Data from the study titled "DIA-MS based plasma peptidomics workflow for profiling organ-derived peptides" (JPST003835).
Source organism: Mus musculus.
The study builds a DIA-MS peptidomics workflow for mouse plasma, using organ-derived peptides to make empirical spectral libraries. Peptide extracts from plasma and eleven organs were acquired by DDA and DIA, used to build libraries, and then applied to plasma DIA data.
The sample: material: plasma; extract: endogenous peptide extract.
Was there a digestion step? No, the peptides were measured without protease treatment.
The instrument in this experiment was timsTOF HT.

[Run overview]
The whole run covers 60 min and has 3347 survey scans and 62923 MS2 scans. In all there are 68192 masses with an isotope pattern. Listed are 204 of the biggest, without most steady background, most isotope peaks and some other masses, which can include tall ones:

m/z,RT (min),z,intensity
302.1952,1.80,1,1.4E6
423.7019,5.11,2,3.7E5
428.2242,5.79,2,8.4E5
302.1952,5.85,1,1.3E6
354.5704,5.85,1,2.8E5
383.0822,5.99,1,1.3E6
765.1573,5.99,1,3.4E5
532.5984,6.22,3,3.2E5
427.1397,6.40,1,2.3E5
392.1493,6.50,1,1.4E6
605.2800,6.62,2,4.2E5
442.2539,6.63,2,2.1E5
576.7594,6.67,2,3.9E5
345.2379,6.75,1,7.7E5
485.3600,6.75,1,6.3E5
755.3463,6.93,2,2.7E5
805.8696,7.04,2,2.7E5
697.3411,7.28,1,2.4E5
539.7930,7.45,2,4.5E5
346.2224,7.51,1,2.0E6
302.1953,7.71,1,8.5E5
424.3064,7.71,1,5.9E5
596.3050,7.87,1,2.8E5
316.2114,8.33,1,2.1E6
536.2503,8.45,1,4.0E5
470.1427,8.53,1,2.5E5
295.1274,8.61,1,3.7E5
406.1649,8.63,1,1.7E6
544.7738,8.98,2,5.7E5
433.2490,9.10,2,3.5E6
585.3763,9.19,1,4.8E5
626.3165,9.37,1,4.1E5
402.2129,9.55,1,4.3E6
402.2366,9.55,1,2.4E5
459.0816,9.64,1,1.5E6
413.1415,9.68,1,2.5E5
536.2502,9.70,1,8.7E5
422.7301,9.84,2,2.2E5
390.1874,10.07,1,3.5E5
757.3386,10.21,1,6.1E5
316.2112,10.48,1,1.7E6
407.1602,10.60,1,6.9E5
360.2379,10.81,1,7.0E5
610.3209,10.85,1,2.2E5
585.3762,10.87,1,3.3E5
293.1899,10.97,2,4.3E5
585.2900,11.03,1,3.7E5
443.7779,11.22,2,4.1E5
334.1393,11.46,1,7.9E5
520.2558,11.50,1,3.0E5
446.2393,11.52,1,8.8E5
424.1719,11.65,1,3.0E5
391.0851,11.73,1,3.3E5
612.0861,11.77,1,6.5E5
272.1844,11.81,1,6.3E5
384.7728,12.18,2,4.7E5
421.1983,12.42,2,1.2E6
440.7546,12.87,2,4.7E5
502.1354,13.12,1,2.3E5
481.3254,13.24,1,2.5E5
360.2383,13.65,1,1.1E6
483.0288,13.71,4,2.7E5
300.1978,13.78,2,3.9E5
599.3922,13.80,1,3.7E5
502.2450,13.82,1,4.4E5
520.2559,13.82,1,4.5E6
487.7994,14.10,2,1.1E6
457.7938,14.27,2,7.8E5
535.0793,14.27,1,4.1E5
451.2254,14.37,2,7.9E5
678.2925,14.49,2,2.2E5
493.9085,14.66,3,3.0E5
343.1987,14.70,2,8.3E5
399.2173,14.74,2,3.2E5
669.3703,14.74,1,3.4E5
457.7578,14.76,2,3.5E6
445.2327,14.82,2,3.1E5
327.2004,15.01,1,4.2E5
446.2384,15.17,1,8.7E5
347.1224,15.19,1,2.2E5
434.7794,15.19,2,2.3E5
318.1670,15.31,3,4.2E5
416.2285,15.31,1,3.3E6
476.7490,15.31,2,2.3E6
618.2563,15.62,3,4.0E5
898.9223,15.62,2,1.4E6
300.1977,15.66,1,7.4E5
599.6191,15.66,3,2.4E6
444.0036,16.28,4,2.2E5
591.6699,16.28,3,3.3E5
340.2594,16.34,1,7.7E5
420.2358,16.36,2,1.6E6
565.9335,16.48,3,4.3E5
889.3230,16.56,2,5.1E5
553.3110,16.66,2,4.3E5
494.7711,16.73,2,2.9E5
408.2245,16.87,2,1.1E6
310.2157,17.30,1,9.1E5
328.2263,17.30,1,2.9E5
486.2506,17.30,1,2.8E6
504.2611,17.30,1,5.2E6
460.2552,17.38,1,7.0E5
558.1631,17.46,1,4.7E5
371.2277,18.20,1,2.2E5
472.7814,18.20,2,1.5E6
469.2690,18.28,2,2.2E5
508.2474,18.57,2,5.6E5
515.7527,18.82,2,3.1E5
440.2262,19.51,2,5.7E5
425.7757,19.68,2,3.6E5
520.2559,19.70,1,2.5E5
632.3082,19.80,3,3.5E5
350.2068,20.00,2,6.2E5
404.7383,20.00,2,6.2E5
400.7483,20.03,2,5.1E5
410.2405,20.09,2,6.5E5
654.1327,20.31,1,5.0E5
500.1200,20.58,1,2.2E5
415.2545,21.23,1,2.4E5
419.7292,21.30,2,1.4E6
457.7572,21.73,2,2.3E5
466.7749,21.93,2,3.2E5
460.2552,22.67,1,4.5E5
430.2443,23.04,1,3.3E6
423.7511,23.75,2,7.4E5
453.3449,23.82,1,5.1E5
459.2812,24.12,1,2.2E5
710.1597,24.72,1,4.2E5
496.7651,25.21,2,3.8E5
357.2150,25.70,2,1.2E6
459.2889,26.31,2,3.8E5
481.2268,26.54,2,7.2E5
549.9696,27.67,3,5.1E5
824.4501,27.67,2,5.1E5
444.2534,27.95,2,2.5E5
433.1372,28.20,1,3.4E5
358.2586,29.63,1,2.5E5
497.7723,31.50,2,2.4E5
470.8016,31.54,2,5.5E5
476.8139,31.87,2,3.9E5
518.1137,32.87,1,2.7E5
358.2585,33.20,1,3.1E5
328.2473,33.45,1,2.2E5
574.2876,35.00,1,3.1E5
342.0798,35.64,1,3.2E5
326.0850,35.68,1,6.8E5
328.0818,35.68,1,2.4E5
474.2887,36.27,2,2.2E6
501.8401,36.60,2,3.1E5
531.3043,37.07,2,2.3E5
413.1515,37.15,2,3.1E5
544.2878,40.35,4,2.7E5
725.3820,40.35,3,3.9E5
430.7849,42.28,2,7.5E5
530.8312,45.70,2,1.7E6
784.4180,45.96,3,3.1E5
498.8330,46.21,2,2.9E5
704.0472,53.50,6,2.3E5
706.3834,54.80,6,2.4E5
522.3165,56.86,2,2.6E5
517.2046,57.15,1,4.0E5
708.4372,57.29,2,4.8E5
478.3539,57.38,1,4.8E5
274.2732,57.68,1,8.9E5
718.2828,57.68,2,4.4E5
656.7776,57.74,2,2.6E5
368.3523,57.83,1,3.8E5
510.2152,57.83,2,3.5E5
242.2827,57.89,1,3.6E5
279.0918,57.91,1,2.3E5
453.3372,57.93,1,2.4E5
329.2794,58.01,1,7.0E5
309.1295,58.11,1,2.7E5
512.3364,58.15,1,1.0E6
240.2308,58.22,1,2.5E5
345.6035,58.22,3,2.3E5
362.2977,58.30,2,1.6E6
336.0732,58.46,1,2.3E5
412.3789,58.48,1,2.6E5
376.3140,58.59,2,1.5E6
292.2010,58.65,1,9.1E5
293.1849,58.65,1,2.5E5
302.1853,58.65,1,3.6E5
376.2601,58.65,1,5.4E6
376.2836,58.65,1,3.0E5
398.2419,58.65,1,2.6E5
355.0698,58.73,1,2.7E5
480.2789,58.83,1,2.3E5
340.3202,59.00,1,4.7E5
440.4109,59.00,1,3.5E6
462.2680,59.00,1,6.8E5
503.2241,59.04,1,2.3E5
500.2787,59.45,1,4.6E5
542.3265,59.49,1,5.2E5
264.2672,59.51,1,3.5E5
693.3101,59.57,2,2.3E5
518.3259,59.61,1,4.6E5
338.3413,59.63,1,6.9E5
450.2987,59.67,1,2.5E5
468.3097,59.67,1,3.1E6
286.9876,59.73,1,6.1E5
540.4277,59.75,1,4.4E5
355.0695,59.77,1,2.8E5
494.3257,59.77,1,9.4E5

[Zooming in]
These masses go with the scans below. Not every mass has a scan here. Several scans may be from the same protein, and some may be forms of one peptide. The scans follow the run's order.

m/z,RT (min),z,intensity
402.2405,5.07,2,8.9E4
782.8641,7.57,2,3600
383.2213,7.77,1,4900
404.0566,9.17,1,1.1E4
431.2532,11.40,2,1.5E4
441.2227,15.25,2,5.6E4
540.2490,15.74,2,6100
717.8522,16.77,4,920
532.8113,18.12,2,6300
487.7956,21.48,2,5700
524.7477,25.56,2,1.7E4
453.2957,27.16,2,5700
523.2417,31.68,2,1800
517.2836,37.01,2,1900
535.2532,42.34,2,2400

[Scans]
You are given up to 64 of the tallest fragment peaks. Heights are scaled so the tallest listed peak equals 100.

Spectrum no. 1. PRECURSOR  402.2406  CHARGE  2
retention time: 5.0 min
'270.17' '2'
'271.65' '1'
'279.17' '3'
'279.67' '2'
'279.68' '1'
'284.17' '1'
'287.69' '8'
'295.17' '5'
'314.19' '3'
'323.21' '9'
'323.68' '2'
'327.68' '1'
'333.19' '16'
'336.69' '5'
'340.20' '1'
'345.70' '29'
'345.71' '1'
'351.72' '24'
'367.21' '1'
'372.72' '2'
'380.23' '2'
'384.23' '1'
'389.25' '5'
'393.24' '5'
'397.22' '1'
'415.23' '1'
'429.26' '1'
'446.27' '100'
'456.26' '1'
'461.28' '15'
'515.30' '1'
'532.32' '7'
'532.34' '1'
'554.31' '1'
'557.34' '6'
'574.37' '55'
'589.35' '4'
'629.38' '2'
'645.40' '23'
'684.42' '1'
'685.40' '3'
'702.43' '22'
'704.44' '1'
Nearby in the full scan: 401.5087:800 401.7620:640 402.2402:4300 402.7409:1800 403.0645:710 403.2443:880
Sequence: TGAKGTRL (confident, 99%)
Ion assignments: 279.17 -> y5-NH3²⁺ | 287.69 -> y5²⁺ | 323.21 -> y6²⁺ | 327.68 -> b7-H2O²⁺ | 336.69 -> b7²⁺ | 340.20 -> b4-H2O | 351.72 -> y7²⁺ | 389.25 -> y3 | 393.24 -> prec-H2O²⁺ | 397.22 -> b5-H2O | 415.23 -> b5 | 446.27 -> y4 | 557.34 -> y5-NH3 | 574.37 -> y5 | 645.40 -> y6 | 684.42 -> y7-H2O | 685.40 -> y7-NH3 | 702.43 -> y7

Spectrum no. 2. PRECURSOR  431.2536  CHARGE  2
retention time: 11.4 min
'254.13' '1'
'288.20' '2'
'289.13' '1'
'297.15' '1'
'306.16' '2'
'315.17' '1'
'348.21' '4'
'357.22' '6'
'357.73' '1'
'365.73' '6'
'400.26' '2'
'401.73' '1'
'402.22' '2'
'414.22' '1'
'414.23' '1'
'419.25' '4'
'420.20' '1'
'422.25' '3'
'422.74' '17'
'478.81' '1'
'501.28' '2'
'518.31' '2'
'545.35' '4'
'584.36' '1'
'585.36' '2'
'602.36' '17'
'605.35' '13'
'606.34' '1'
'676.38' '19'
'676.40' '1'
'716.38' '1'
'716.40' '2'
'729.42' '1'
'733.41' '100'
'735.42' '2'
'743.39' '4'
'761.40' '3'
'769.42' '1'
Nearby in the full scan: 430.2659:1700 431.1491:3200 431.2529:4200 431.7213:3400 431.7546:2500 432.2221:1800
Sequence: KGASVIRM (confident, 99%)
Ion assignments: 289.13 -> y2-NH3 | 306.16 -> y2 | 315.17 -> internal GASV | 348.21 -> b7-NH3²⁺ | 402.22 -> y3-NH3 | 419.25 -> y3 | 422.25 -> prec-H2O²⁺ | 422.74 -> prec-NH3²⁺ | 501.28 -> y4-NH3 | 518.31 -> y4 | 605.35 -> y5 | 676.38 -> y6 | 716.38 -> y7-NH3 | 733.41 -> y7

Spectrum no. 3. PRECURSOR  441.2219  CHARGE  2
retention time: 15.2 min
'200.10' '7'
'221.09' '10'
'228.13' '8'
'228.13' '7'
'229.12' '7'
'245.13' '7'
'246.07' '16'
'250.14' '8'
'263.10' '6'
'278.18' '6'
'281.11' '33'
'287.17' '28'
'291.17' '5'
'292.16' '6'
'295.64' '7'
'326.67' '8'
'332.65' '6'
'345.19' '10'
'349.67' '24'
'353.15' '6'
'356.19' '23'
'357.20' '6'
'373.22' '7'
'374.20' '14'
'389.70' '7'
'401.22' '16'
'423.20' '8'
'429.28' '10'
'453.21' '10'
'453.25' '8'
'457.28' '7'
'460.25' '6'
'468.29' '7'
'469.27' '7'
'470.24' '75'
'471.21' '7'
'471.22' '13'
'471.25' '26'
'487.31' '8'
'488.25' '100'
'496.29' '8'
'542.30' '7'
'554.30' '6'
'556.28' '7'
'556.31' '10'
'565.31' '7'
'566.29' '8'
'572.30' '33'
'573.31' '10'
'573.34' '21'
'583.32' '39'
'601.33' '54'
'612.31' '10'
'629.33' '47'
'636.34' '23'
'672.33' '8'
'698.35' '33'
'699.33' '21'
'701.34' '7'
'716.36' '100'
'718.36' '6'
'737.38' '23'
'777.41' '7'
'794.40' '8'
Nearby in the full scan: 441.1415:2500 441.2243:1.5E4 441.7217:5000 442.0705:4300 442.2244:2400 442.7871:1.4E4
Sequence: SGTKNLDF (confident, 99%)
Ion assignments: 228.13 -> internal NL | 263.10 -> y2-H2O | 281.11 -> y2 | 287.17 -> internal GTK | 292.16 -> b6-H2O²⁺ | 349.67 -> b7-H2O²⁺ | 356.19 -> b4-H2O | 374.20 -> b4 | 401.22 -> internal GTKN | 457.28 -> internal TKNL | 460.25 -> a5 | 470.24 -> b5-H2O | 471.22 -> b5-NH3 | 488.25 -> b5 | 573.34 -> a6 | 583.32 -> b6-H2O | 601.33 -> b6 | 636.34 -> y5 | 698.35 -> b7-H2O | 699.33 -> b7-NH3 | 716.36 -> b7 | 737.38 -> y6 | 794.40 -> y7

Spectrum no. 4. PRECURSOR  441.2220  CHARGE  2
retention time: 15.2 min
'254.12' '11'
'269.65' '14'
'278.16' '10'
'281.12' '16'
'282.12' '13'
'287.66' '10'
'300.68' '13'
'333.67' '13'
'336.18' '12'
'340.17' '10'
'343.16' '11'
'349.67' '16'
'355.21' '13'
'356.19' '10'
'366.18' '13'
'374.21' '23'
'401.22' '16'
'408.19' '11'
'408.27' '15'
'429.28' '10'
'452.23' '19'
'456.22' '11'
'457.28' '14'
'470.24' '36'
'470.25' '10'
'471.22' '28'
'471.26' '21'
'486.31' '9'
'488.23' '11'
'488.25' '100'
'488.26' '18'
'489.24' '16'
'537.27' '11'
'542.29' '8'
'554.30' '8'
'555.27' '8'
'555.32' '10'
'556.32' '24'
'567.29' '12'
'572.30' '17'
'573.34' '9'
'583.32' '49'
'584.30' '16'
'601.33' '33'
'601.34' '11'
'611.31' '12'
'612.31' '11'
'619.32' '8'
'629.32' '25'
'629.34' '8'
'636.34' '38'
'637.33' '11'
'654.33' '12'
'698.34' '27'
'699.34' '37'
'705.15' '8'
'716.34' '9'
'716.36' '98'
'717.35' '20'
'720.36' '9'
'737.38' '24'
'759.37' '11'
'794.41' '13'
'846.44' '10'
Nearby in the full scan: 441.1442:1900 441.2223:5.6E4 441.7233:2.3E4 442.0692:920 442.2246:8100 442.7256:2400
Same precursor as scan 3 and at about the same time. Recurring here: scan 3's b4, b5, b6, b7, y5, y6 and y7.
Sequence: SGTKNLDF (confident, 99%)
Ion assignments: 343.16 -> internal NLD | 349.67 -> b7-H2O²⁺ | 356.19 -> b4-H2O | 374.21 -> b4 | 401.22 -> internal GTKN | 457.28 -> internal TKNL | 470.24 -> b5-H2O | 471.22 -> b5-NH3 | 471.26 -> internal KNLD | 488.25 -> b5 | 573.34 -> a6 | 583.32 -> b6-H2O | 584.30 -> b6-NH3 | 601.33 -> b6 | 636.34 -> y5 | 698.34 -> b7-H2O | 699.34 -> b7-NH3 | 716.36 -> b7 | 720.36 -> y6-NH3 | 737.38 -> y6 | 794.41 -> y7

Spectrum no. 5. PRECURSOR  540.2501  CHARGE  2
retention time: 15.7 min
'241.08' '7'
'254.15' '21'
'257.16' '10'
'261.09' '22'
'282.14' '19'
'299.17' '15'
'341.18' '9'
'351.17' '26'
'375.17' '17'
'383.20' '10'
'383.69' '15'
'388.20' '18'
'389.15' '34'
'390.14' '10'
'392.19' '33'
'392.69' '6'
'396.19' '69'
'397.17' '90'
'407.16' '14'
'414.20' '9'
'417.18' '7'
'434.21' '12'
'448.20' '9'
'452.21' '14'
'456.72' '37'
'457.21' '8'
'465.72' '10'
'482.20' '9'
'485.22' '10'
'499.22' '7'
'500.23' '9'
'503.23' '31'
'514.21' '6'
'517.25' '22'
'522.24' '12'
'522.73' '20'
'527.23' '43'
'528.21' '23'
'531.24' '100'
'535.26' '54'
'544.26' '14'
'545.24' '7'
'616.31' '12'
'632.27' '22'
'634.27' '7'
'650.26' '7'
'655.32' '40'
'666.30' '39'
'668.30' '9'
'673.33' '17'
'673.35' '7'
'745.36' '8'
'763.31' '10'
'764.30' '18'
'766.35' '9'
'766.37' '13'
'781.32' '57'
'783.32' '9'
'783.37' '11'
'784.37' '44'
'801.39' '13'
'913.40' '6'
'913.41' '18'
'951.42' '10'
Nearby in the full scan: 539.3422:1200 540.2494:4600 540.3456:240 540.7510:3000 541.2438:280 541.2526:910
Sequence: QGIDMKQEM (confident, 99%)
Ion assignments: 257.16 -> internal KQ | 261.09 -> y2-H2O | 282.14 -> b3-NH3 | 299.17 -> b3 | 375.17 -> internal DMK | 388.20 -> internal MKQ | 389.15 -> y3-H2O | 390.14 -> y3-NH3 | 392.19 -> b7-H2O²⁺ | 392.69 -> b7-NH3²⁺ | 396.19 -> b4-H2O | 397.17 -> b4-NH3 | 407.16 -> y3 | 414.20 -> b4 | 417.18 -> internal GIDM | 456.72 -> b8-H2O²⁺ | 457.21 -> b8-NH3²⁺ | 465.72 -> b8²⁺ | 503.23 -> internal DMKQ | 517.25 -> y4-H2O | 527.23 -> b5-H2O | 528.21 -> b5-NH3 | 531.24 -> prec-H2O²⁺ | 535.26 -> y4 | 545.24 -> b5 | 655.32 -> b6-H2O | 666.30 -> y5 | 673.33 -> b6 | 763.31 -> y6-H2O | 764.30 -> y6-NH3 | 781.32 -> y6 | 784.37 -> b7-NH3 | 801.39 -> b7 | 913.41 -> b8-NH3

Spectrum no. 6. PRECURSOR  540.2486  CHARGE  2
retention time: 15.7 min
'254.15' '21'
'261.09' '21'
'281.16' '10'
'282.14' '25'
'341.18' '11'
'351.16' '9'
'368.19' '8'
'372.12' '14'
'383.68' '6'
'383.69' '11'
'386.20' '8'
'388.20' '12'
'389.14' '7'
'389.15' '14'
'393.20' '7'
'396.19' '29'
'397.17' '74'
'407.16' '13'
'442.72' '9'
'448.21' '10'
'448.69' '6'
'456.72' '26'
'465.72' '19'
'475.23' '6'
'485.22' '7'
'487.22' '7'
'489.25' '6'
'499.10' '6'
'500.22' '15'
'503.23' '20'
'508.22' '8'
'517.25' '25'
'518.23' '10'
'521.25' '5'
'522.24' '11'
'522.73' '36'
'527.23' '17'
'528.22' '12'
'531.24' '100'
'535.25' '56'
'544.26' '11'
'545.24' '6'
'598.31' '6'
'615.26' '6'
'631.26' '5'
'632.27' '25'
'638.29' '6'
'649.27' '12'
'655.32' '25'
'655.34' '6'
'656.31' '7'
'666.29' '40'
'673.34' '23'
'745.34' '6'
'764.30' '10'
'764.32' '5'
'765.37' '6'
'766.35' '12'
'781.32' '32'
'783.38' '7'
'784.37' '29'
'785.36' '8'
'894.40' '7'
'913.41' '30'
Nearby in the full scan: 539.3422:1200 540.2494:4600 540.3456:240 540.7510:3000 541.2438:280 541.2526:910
The same precursor as scan 5 and at about the same time. Shared peaks include that scan's b5, b6, b8²⁺, y3, y4, y5 and y6.
Sequence: QGIDMKQEM (confident, 99%)
Ion assignments: 261.09 -> y2-H2O | 281.16 -> b3-H2O | 282.14 -> b3-NH3 | 368.19 -> internal KQE-H2O | 386.20 -> internal KQE | 388.20 -> internal MKQ | 396.19 -> b4-H2O | 397.17 -> b4-NH3 | 407.16 -> y3 | 456.72 -> b8-H2O²⁺ | 465.72 -> b8²⁺ | 503.23 -> internal DMKQ | 517.25 -> y4-H2O | 518.23 -> y4-NH3 | 527.23 -> b5-H2O | 531.24 -> prec-H2O²⁺ | 535.25 -> y4 | 545.24 -> b5 | 649.27 -> y5-NH3 | 655.32 -> b6-H2O | 656.31 -> b6-NH3 | 666.29 -> y5 | 673.34 -> b6 | 764.30 -> y6-NH3 | 781.32 -> y6 | 783.38 -> b7-H2O | 784.37 -> b7-NH3 | 894.40 -> y7 | 913.41 -> b8-NH3

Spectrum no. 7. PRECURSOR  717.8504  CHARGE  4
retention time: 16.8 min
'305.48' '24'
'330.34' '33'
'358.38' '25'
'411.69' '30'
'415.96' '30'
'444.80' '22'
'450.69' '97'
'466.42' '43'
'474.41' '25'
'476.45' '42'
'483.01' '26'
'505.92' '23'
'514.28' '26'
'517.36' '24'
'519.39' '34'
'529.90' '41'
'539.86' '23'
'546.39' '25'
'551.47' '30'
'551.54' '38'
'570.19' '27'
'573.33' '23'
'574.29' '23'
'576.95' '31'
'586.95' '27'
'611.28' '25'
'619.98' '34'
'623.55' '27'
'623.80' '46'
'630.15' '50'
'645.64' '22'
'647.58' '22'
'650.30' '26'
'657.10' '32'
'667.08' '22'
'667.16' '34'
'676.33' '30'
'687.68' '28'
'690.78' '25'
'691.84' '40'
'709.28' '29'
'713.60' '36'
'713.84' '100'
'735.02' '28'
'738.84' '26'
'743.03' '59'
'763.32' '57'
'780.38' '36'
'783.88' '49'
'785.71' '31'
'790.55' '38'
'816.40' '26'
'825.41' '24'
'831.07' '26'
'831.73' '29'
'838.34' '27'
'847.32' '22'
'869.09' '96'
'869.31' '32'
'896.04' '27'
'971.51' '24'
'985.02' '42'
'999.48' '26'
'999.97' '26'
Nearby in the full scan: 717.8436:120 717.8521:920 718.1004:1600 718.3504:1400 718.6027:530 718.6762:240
Sequence: TYLHQQMRQTTELQPLHGEESRAD (possible, 60%)
Ion assignments: 450.69 -> y8²⁺ | 586.95 -> b14³⁺ | 611.28 -> y11-NH3²⁺ | 623.55 -> y21⁴⁺ | 623.80 -> y21⁴⁺ 13C | 676.33 -> y12²⁺ | 713.60 -> prec-NH3⁴⁺ | 763.32 -> y7 | 831.07 -> y21³⁺ | 985.02 -> b16²⁺

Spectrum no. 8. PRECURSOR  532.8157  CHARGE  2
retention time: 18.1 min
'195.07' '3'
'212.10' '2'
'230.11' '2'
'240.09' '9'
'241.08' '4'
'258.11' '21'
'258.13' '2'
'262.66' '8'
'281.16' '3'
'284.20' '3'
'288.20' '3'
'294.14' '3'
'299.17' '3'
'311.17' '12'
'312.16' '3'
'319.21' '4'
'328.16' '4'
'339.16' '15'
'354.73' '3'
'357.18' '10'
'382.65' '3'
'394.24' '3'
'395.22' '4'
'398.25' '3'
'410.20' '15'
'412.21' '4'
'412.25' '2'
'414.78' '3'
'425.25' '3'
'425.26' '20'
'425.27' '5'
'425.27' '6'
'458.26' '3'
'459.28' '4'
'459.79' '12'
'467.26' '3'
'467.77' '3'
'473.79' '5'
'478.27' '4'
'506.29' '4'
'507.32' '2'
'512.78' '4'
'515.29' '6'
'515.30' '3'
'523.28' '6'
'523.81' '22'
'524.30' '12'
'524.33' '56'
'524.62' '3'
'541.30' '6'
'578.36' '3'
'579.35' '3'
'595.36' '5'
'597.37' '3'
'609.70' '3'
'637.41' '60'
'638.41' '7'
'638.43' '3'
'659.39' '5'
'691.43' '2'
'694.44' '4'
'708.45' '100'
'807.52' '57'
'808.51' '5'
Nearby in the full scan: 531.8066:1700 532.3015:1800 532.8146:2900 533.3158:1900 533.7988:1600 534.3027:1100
Sequence: EQVALVHRL (confident, 99%)
Ion assignments: 230.11 -> a2 | 240.09 -> b2-H2O | 241.08 -> b2-NH3 | 258.11 -> b2 | 262.66 -> y4²⁺ | 284.20 -> internal VAL | 288.20 -> y2 | 299.17 -> internal QVA | 319.21 -> y5²⁺ | 339.16 -> b3-H2O | 354.73 -> y6²⁺ | 357.18 -> b3 | 410.20 -> b4-H2O | 412.25 -> internal QVAL | 425.26 -> y3 | 458.26 -> b8-H2O²⁺ | 459.79 -> y8-NH3²⁺ | 467.26 -> b8²⁺ | 523.28 -> b5-H2O | 523.81 -> prec-H2O²⁺ | 524.30 -> prec-NH3²⁺ | 524.33 -> y4 | 541.30 -> b5 | 637.41 -> y5 | 691.43 -> y6-NH3 | 708.45 -> y6 | 807.52 -> y7

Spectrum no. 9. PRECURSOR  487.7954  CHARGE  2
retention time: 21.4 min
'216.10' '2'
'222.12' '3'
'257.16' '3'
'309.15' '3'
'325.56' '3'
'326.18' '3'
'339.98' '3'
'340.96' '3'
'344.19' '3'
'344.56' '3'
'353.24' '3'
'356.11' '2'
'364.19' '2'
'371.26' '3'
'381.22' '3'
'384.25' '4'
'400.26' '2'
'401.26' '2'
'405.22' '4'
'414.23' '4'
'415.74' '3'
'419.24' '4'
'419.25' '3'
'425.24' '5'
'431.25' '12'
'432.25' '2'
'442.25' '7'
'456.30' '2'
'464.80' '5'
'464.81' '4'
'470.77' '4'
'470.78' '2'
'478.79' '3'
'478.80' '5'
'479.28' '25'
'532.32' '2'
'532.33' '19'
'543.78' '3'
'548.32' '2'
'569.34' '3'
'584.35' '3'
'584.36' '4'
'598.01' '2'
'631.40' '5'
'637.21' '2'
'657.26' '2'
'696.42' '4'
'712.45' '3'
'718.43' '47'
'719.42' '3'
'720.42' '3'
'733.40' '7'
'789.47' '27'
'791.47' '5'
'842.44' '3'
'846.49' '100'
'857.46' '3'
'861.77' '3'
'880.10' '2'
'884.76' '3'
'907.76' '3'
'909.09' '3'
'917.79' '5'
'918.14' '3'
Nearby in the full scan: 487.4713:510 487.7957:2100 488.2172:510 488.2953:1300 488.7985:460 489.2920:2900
Compared with scan 2, this peptide measures about 113.08 Da heavier. Shifted by that mass: that scan's y3 to 532.33 (y4 here), y4 to 631.40 (y5 here), y5 to 718.43 (y6 here), y6 to 789.47 (y7 here), y7 to 846.49 (y8 here).
Sequence: KGASVIRML (confident, 99%)
Ion assignments: 257.16 -> b3 | 326.18 -> b4-H2O | 344.19 -> b4 | 478.79 -> prec-H2O²⁺ | 479.28 -> prec-NH3²⁺ | 532.33 -> y4 | 631.40 -> y5 | 712.45 -> b7 | 718.43 -> y6 | 789.47 -> y7 | 846.49 -> y8

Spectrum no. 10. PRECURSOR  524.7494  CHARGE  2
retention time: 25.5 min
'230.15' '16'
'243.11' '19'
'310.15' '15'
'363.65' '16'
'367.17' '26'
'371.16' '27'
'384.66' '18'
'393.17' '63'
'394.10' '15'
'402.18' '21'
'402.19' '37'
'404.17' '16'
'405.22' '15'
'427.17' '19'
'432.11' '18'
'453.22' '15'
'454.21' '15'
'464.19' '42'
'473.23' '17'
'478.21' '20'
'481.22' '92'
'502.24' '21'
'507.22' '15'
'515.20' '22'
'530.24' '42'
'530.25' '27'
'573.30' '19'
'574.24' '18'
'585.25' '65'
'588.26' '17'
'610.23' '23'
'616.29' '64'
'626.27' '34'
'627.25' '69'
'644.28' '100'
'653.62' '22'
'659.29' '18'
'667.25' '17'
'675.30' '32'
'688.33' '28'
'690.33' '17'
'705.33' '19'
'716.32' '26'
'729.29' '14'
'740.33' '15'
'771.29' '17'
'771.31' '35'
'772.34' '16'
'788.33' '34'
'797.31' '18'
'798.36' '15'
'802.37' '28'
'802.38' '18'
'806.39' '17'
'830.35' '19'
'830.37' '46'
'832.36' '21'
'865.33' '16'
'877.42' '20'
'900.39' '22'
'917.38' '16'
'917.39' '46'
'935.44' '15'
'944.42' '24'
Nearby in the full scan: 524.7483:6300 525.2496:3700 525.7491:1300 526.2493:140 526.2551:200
Sequence: NGATHYWSL (confident, 98%)
Ion assignments: 243.11 -> b3 | 310.15 -> internal ATH | 402.18 -> internal THY | 405.22 -> y3 | 464.19 -> b5-NH3 | 481.22 -> b5 | 574.24 -> internal HYWS | 588.26 -> internal THYW | 616.29 -> a6 | 626.27 -> b6-H2O | 627.25 -> b6-NH3 | 644.28 -> b6 | 705.33 -> y5 | 802.37 -> a7 | 806.39 -> y6 | 830.35 -> b7 | 877.42 -> y7 | 917.39 -> b8

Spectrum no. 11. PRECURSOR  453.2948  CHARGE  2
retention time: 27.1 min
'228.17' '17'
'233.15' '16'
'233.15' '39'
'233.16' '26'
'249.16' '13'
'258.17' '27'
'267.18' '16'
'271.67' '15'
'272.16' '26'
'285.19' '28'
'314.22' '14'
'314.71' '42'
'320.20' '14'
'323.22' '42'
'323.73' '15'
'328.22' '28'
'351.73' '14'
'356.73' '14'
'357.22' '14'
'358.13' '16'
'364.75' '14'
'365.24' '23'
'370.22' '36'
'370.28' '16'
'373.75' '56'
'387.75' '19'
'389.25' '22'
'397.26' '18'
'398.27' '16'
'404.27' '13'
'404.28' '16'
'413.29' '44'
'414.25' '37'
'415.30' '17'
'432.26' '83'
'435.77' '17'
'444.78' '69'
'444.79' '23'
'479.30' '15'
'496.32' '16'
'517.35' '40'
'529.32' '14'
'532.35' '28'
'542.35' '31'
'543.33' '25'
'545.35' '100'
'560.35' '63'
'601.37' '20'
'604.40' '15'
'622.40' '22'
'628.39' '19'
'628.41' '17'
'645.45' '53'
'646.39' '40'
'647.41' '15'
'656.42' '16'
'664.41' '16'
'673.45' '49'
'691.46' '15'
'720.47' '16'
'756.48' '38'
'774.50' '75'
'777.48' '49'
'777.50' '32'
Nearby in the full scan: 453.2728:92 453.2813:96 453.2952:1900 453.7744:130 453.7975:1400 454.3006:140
Sequence: KGVKFLTL (probable, 90%) or KGFVKITL (unlikely, 10%)
More than one peptide fits the precursor and some of the fragments.
Ion assignments for the leading candidate: 233.15 -> y2 | 267.18 -> b3-H2O | 271.67 -> b5-H2O²⁺ | 285.19 -> b3 | 328.22 -> y3-H2O | 351.73 -> y6-H2O²⁺ | 387.75 -> b7²⁺ | 389.25 -> y7²⁺ | 413.29 -> b4 | 432.26 -> internal GVKF | 444.78 -> prec-NH3²⁺ | 542.35 -> b5-H2O | 543.33 -> b5-NH3 | 560.35 -> b5 | 645.45 -> a6 | 656.42 -> b6-NH3 | 673.45 -> b6 | 720.47 -> y6 | 756.48 -> b7-H2O | 774.50 -> b7 | 777.48 -> y7

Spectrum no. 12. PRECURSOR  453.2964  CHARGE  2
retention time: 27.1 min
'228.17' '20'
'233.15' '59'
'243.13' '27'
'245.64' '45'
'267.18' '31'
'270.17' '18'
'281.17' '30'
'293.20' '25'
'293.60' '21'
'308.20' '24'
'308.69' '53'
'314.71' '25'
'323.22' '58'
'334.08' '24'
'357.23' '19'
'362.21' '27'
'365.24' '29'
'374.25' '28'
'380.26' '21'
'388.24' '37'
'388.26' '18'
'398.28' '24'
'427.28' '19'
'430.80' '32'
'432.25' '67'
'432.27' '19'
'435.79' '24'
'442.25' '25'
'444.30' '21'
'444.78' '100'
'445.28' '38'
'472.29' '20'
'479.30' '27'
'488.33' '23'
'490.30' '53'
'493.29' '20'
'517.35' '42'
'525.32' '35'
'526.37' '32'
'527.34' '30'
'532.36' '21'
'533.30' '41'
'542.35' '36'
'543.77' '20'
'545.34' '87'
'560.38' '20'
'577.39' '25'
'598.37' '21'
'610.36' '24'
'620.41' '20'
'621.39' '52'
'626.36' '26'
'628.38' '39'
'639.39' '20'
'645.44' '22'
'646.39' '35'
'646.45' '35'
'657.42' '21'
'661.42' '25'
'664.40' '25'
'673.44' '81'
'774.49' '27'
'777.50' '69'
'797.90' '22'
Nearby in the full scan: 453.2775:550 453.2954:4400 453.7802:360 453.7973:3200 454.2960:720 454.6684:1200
Same precursor as scan 11 and at about the same time. The peaks in common include that scan's b6, b7 and y2.
Sequence: KGVKFLTL (probable, 95%)
Ion assignments: 233.15 -> y2 | 267.18 -> b3-H2O | 362.21 -> internal FLT | 444.78 -> prec-NH3²⁺ | 490.30 -> internal KFLT | 493.29 -> y4 | 542.35 -> b5-H2O | 621.39 -> y5 | 645.44 -> a6 | 673.44 -> b6 | 774.49 -> b7

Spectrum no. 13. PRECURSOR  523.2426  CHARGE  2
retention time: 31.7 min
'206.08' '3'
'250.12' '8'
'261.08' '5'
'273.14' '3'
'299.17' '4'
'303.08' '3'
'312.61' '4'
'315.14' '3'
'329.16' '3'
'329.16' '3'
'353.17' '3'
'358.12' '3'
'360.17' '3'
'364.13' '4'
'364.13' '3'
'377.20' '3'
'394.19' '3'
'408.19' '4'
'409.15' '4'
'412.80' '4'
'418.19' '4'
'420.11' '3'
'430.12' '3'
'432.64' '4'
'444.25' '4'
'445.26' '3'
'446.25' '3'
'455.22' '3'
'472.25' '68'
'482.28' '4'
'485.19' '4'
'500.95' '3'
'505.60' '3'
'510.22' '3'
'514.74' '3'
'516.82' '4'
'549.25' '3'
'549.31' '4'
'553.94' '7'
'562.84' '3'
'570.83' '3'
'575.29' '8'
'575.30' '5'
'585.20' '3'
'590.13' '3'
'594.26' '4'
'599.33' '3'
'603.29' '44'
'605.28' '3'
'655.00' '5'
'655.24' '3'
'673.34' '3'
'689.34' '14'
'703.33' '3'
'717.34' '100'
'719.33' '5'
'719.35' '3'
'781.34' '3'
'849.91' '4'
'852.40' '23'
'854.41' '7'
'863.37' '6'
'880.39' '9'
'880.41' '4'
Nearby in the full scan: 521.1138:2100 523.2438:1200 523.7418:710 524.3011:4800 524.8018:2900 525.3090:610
Sequence: RDSIMNYF (probable, 90%)
Ion assignments: 329.16 -> y2 | 455.22 -> b4-NH3 | 472.25 -> b4 | 575.30 -> a5 | 603.29 -> b5 | 689.34 -> a6 | 717.34 -> b6 | 863.37 -> b7-NH3 | 880.39 -> b7

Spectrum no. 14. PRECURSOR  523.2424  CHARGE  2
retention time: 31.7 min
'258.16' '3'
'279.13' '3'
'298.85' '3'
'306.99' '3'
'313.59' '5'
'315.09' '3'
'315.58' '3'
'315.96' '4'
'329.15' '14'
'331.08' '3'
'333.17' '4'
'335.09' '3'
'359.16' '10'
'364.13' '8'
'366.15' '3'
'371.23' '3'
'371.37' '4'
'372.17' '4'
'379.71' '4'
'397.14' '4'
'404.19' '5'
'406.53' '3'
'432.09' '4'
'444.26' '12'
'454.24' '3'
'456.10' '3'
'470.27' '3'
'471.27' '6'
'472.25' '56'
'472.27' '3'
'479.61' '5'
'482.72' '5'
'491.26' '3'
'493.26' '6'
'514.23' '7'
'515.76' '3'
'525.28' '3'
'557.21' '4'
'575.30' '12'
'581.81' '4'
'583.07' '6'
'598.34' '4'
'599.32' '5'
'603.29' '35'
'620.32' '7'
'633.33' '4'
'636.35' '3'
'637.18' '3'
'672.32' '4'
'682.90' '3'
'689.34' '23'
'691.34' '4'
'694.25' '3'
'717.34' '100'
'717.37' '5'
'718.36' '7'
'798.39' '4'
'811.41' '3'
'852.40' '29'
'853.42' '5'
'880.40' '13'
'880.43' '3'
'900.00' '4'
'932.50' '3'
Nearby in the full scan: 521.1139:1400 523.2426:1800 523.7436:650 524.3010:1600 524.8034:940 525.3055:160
The same precursor as scan 13 and at about the same time. Shared peaks include scan 13's b4, b5, b6, b7 and y2.
Sequence: RDSIMNYF (confident, 98%)
Ion assignments: 329.15 -> y2 | 359.16 -> b3 | 444.26 -> a4 | 454.24 -> b4-H2O | 472.25 -> b4 | 514.23 -> prec-H2O²⁺ | 557.21 -> y4-NH3 | 575.30 -> a5 | 603.29 -> b5 | 689.34 -> a6 | 717.34 -> b6 | 852.40 -> a7 | 880.40 -> b7

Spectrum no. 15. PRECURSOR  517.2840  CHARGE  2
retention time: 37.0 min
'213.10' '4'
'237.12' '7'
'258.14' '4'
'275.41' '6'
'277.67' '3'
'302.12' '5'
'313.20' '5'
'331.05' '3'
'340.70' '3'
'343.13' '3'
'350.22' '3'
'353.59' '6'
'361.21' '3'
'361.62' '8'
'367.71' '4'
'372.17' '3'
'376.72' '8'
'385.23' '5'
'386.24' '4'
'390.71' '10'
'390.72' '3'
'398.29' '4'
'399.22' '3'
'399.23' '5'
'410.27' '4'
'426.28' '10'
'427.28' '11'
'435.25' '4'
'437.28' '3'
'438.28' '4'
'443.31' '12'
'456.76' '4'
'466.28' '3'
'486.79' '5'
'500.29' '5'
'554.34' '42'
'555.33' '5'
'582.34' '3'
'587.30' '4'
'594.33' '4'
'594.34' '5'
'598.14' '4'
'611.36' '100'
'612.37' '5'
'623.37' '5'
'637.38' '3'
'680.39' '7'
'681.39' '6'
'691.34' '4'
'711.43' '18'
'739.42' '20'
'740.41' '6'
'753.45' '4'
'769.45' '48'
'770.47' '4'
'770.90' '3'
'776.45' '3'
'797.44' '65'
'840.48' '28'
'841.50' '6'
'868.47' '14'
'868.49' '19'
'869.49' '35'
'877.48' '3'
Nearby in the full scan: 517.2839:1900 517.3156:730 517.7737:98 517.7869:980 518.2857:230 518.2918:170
Sequence: RGVLQGWAF (confident, 99%)
Ion assignments: 237.12 -> y2 | 277.67 -> b5²⁺ | 313.20 -> b3 | 390.71 -> b7-NH3²⁺ | 398.29 -> a4 | 399.22 -> b7²⁺ | 426.28 -> b4 | 554.34 -> b5 | 594.34 -> b6-NH3 | 611.36 -> b6 | 797.44 -> b7 | 840.48 -> a8 | 868.47 -> b8

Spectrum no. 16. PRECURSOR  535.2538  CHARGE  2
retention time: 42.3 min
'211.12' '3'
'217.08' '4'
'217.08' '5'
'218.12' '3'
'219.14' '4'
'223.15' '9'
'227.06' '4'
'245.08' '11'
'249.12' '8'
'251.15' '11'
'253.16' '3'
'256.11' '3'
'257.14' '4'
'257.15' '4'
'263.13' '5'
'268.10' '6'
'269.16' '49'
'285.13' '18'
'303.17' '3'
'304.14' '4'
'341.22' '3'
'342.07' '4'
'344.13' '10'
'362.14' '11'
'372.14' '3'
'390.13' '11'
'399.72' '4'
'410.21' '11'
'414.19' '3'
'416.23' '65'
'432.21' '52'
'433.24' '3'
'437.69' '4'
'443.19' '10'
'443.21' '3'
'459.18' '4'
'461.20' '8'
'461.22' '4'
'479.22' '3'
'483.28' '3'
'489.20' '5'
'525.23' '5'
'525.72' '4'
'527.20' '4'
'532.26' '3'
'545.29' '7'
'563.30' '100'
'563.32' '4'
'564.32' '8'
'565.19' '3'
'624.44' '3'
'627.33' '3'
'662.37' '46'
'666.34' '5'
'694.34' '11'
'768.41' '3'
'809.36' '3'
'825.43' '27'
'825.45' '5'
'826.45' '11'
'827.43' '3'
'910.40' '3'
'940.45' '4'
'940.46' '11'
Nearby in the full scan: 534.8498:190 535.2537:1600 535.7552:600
Sequence: EDYVFFHL (confident, 99%)
Ion assignments: 217.08 -> a2 | 227.06 -> b2-H2O | 245.08 -> b2 | 251.15 -> y2-H2O | 269.16 -> y2 | 285.13 -> internal FH | 390.13 -> b3-H2O | 410.21 -> internal YVF | 416.23 -> y3 | 432.21 -> internal FFH | 489.20 -> b4-H2O | 525.23 -> internal DYVF | 545.29 -> y4-H2O | 563.30 -> y4 | 662.37 -> y5 | 825.43 -> y6 | 940.46 -> y7

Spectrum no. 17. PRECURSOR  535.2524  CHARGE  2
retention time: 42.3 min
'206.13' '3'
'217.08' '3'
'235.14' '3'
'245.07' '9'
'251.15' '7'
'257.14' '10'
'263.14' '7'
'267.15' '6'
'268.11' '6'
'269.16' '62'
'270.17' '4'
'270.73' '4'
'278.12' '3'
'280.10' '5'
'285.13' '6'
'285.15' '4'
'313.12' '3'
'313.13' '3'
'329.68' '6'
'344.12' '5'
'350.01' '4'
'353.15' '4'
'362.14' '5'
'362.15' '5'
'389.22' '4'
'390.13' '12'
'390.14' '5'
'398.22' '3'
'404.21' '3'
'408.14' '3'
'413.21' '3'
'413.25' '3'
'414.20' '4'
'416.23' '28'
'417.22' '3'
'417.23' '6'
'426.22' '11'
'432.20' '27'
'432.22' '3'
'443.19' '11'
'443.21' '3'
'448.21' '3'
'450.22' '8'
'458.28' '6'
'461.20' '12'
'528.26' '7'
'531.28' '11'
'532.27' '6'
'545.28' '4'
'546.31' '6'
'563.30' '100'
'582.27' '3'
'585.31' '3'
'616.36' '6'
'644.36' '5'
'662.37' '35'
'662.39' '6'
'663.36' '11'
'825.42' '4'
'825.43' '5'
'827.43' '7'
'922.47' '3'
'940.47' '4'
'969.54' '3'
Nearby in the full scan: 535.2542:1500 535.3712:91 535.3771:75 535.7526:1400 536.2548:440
The same precursor as scan 16 and at about the same time. Shared peaks include scan 16's b2, y2, y3, y4, y5, y6 and y7.
Sequence: EDYVFFHL (confident, 99%)
Ion assignments: 217.08 -> a2 | 245.07 -> b2 | 251.15 -> y2-H2O | 269.16 -> y2 | 390.13 -> b3-H2O | 398.22 -> y3-H2O | 408.14 -> b3 | 413.21 -> y6²⁺ | 416.23 -> y3 | 432.20 -> internal FFH | 563.30 -> y4 | 662.37 -> y5 | 825.43 -> y6 | 940.47 -> y7

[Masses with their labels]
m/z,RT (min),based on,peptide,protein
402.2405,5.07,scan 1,TGAKGTRL,Kif1b (or a close relative)
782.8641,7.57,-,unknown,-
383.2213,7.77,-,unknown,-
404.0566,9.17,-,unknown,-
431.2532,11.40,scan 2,KGASVIRM,Anpep (or a close relative)
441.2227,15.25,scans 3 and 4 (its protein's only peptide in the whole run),SGTKNLDF,Zmat2 (rests on one peptide)
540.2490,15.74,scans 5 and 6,QGIDMKQEM,Kif1b (or a close relative)
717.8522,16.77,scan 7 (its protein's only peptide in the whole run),TYLHQQMRQTTELQPLHGEESRAD (uncertain),"Hamp, if the peptide is right (rests on one peptide)"
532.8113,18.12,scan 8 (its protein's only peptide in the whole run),EQVALVHRL,Bop1 (rests on one peptide)
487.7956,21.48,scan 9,KGASVIRML,Anpep (or a close relative)
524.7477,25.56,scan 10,NGATHYWSL,Kif1b
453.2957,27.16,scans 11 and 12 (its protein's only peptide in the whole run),KGVKFLTL,Usp7 (rests on one peptide)
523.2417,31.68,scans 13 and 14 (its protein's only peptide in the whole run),RDSIMNYF,Crot (rests on one peptide)
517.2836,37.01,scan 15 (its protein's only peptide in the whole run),RGVLQGWAF,Hemk1 (rests on one peptide)
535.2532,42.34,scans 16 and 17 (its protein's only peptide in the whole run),EDYVFFHL,Npr1 (rests on one peptide)

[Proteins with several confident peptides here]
- Scans 1, 5, 6 and 10: 3 peptides of Kinesin-like protein KIF1B (Kif1b, Q60575). These scans cover residues 258-265, 670-678 and 834-842 of its 1816 residues. 2 of the peptides could also come from a close relative.
- Scans 2 and 9: 2 peptides of Aminopeptidase N (Anpep, P97449). These scans cover residues 478-486 of its 966 residues. Each could also come from a close relative.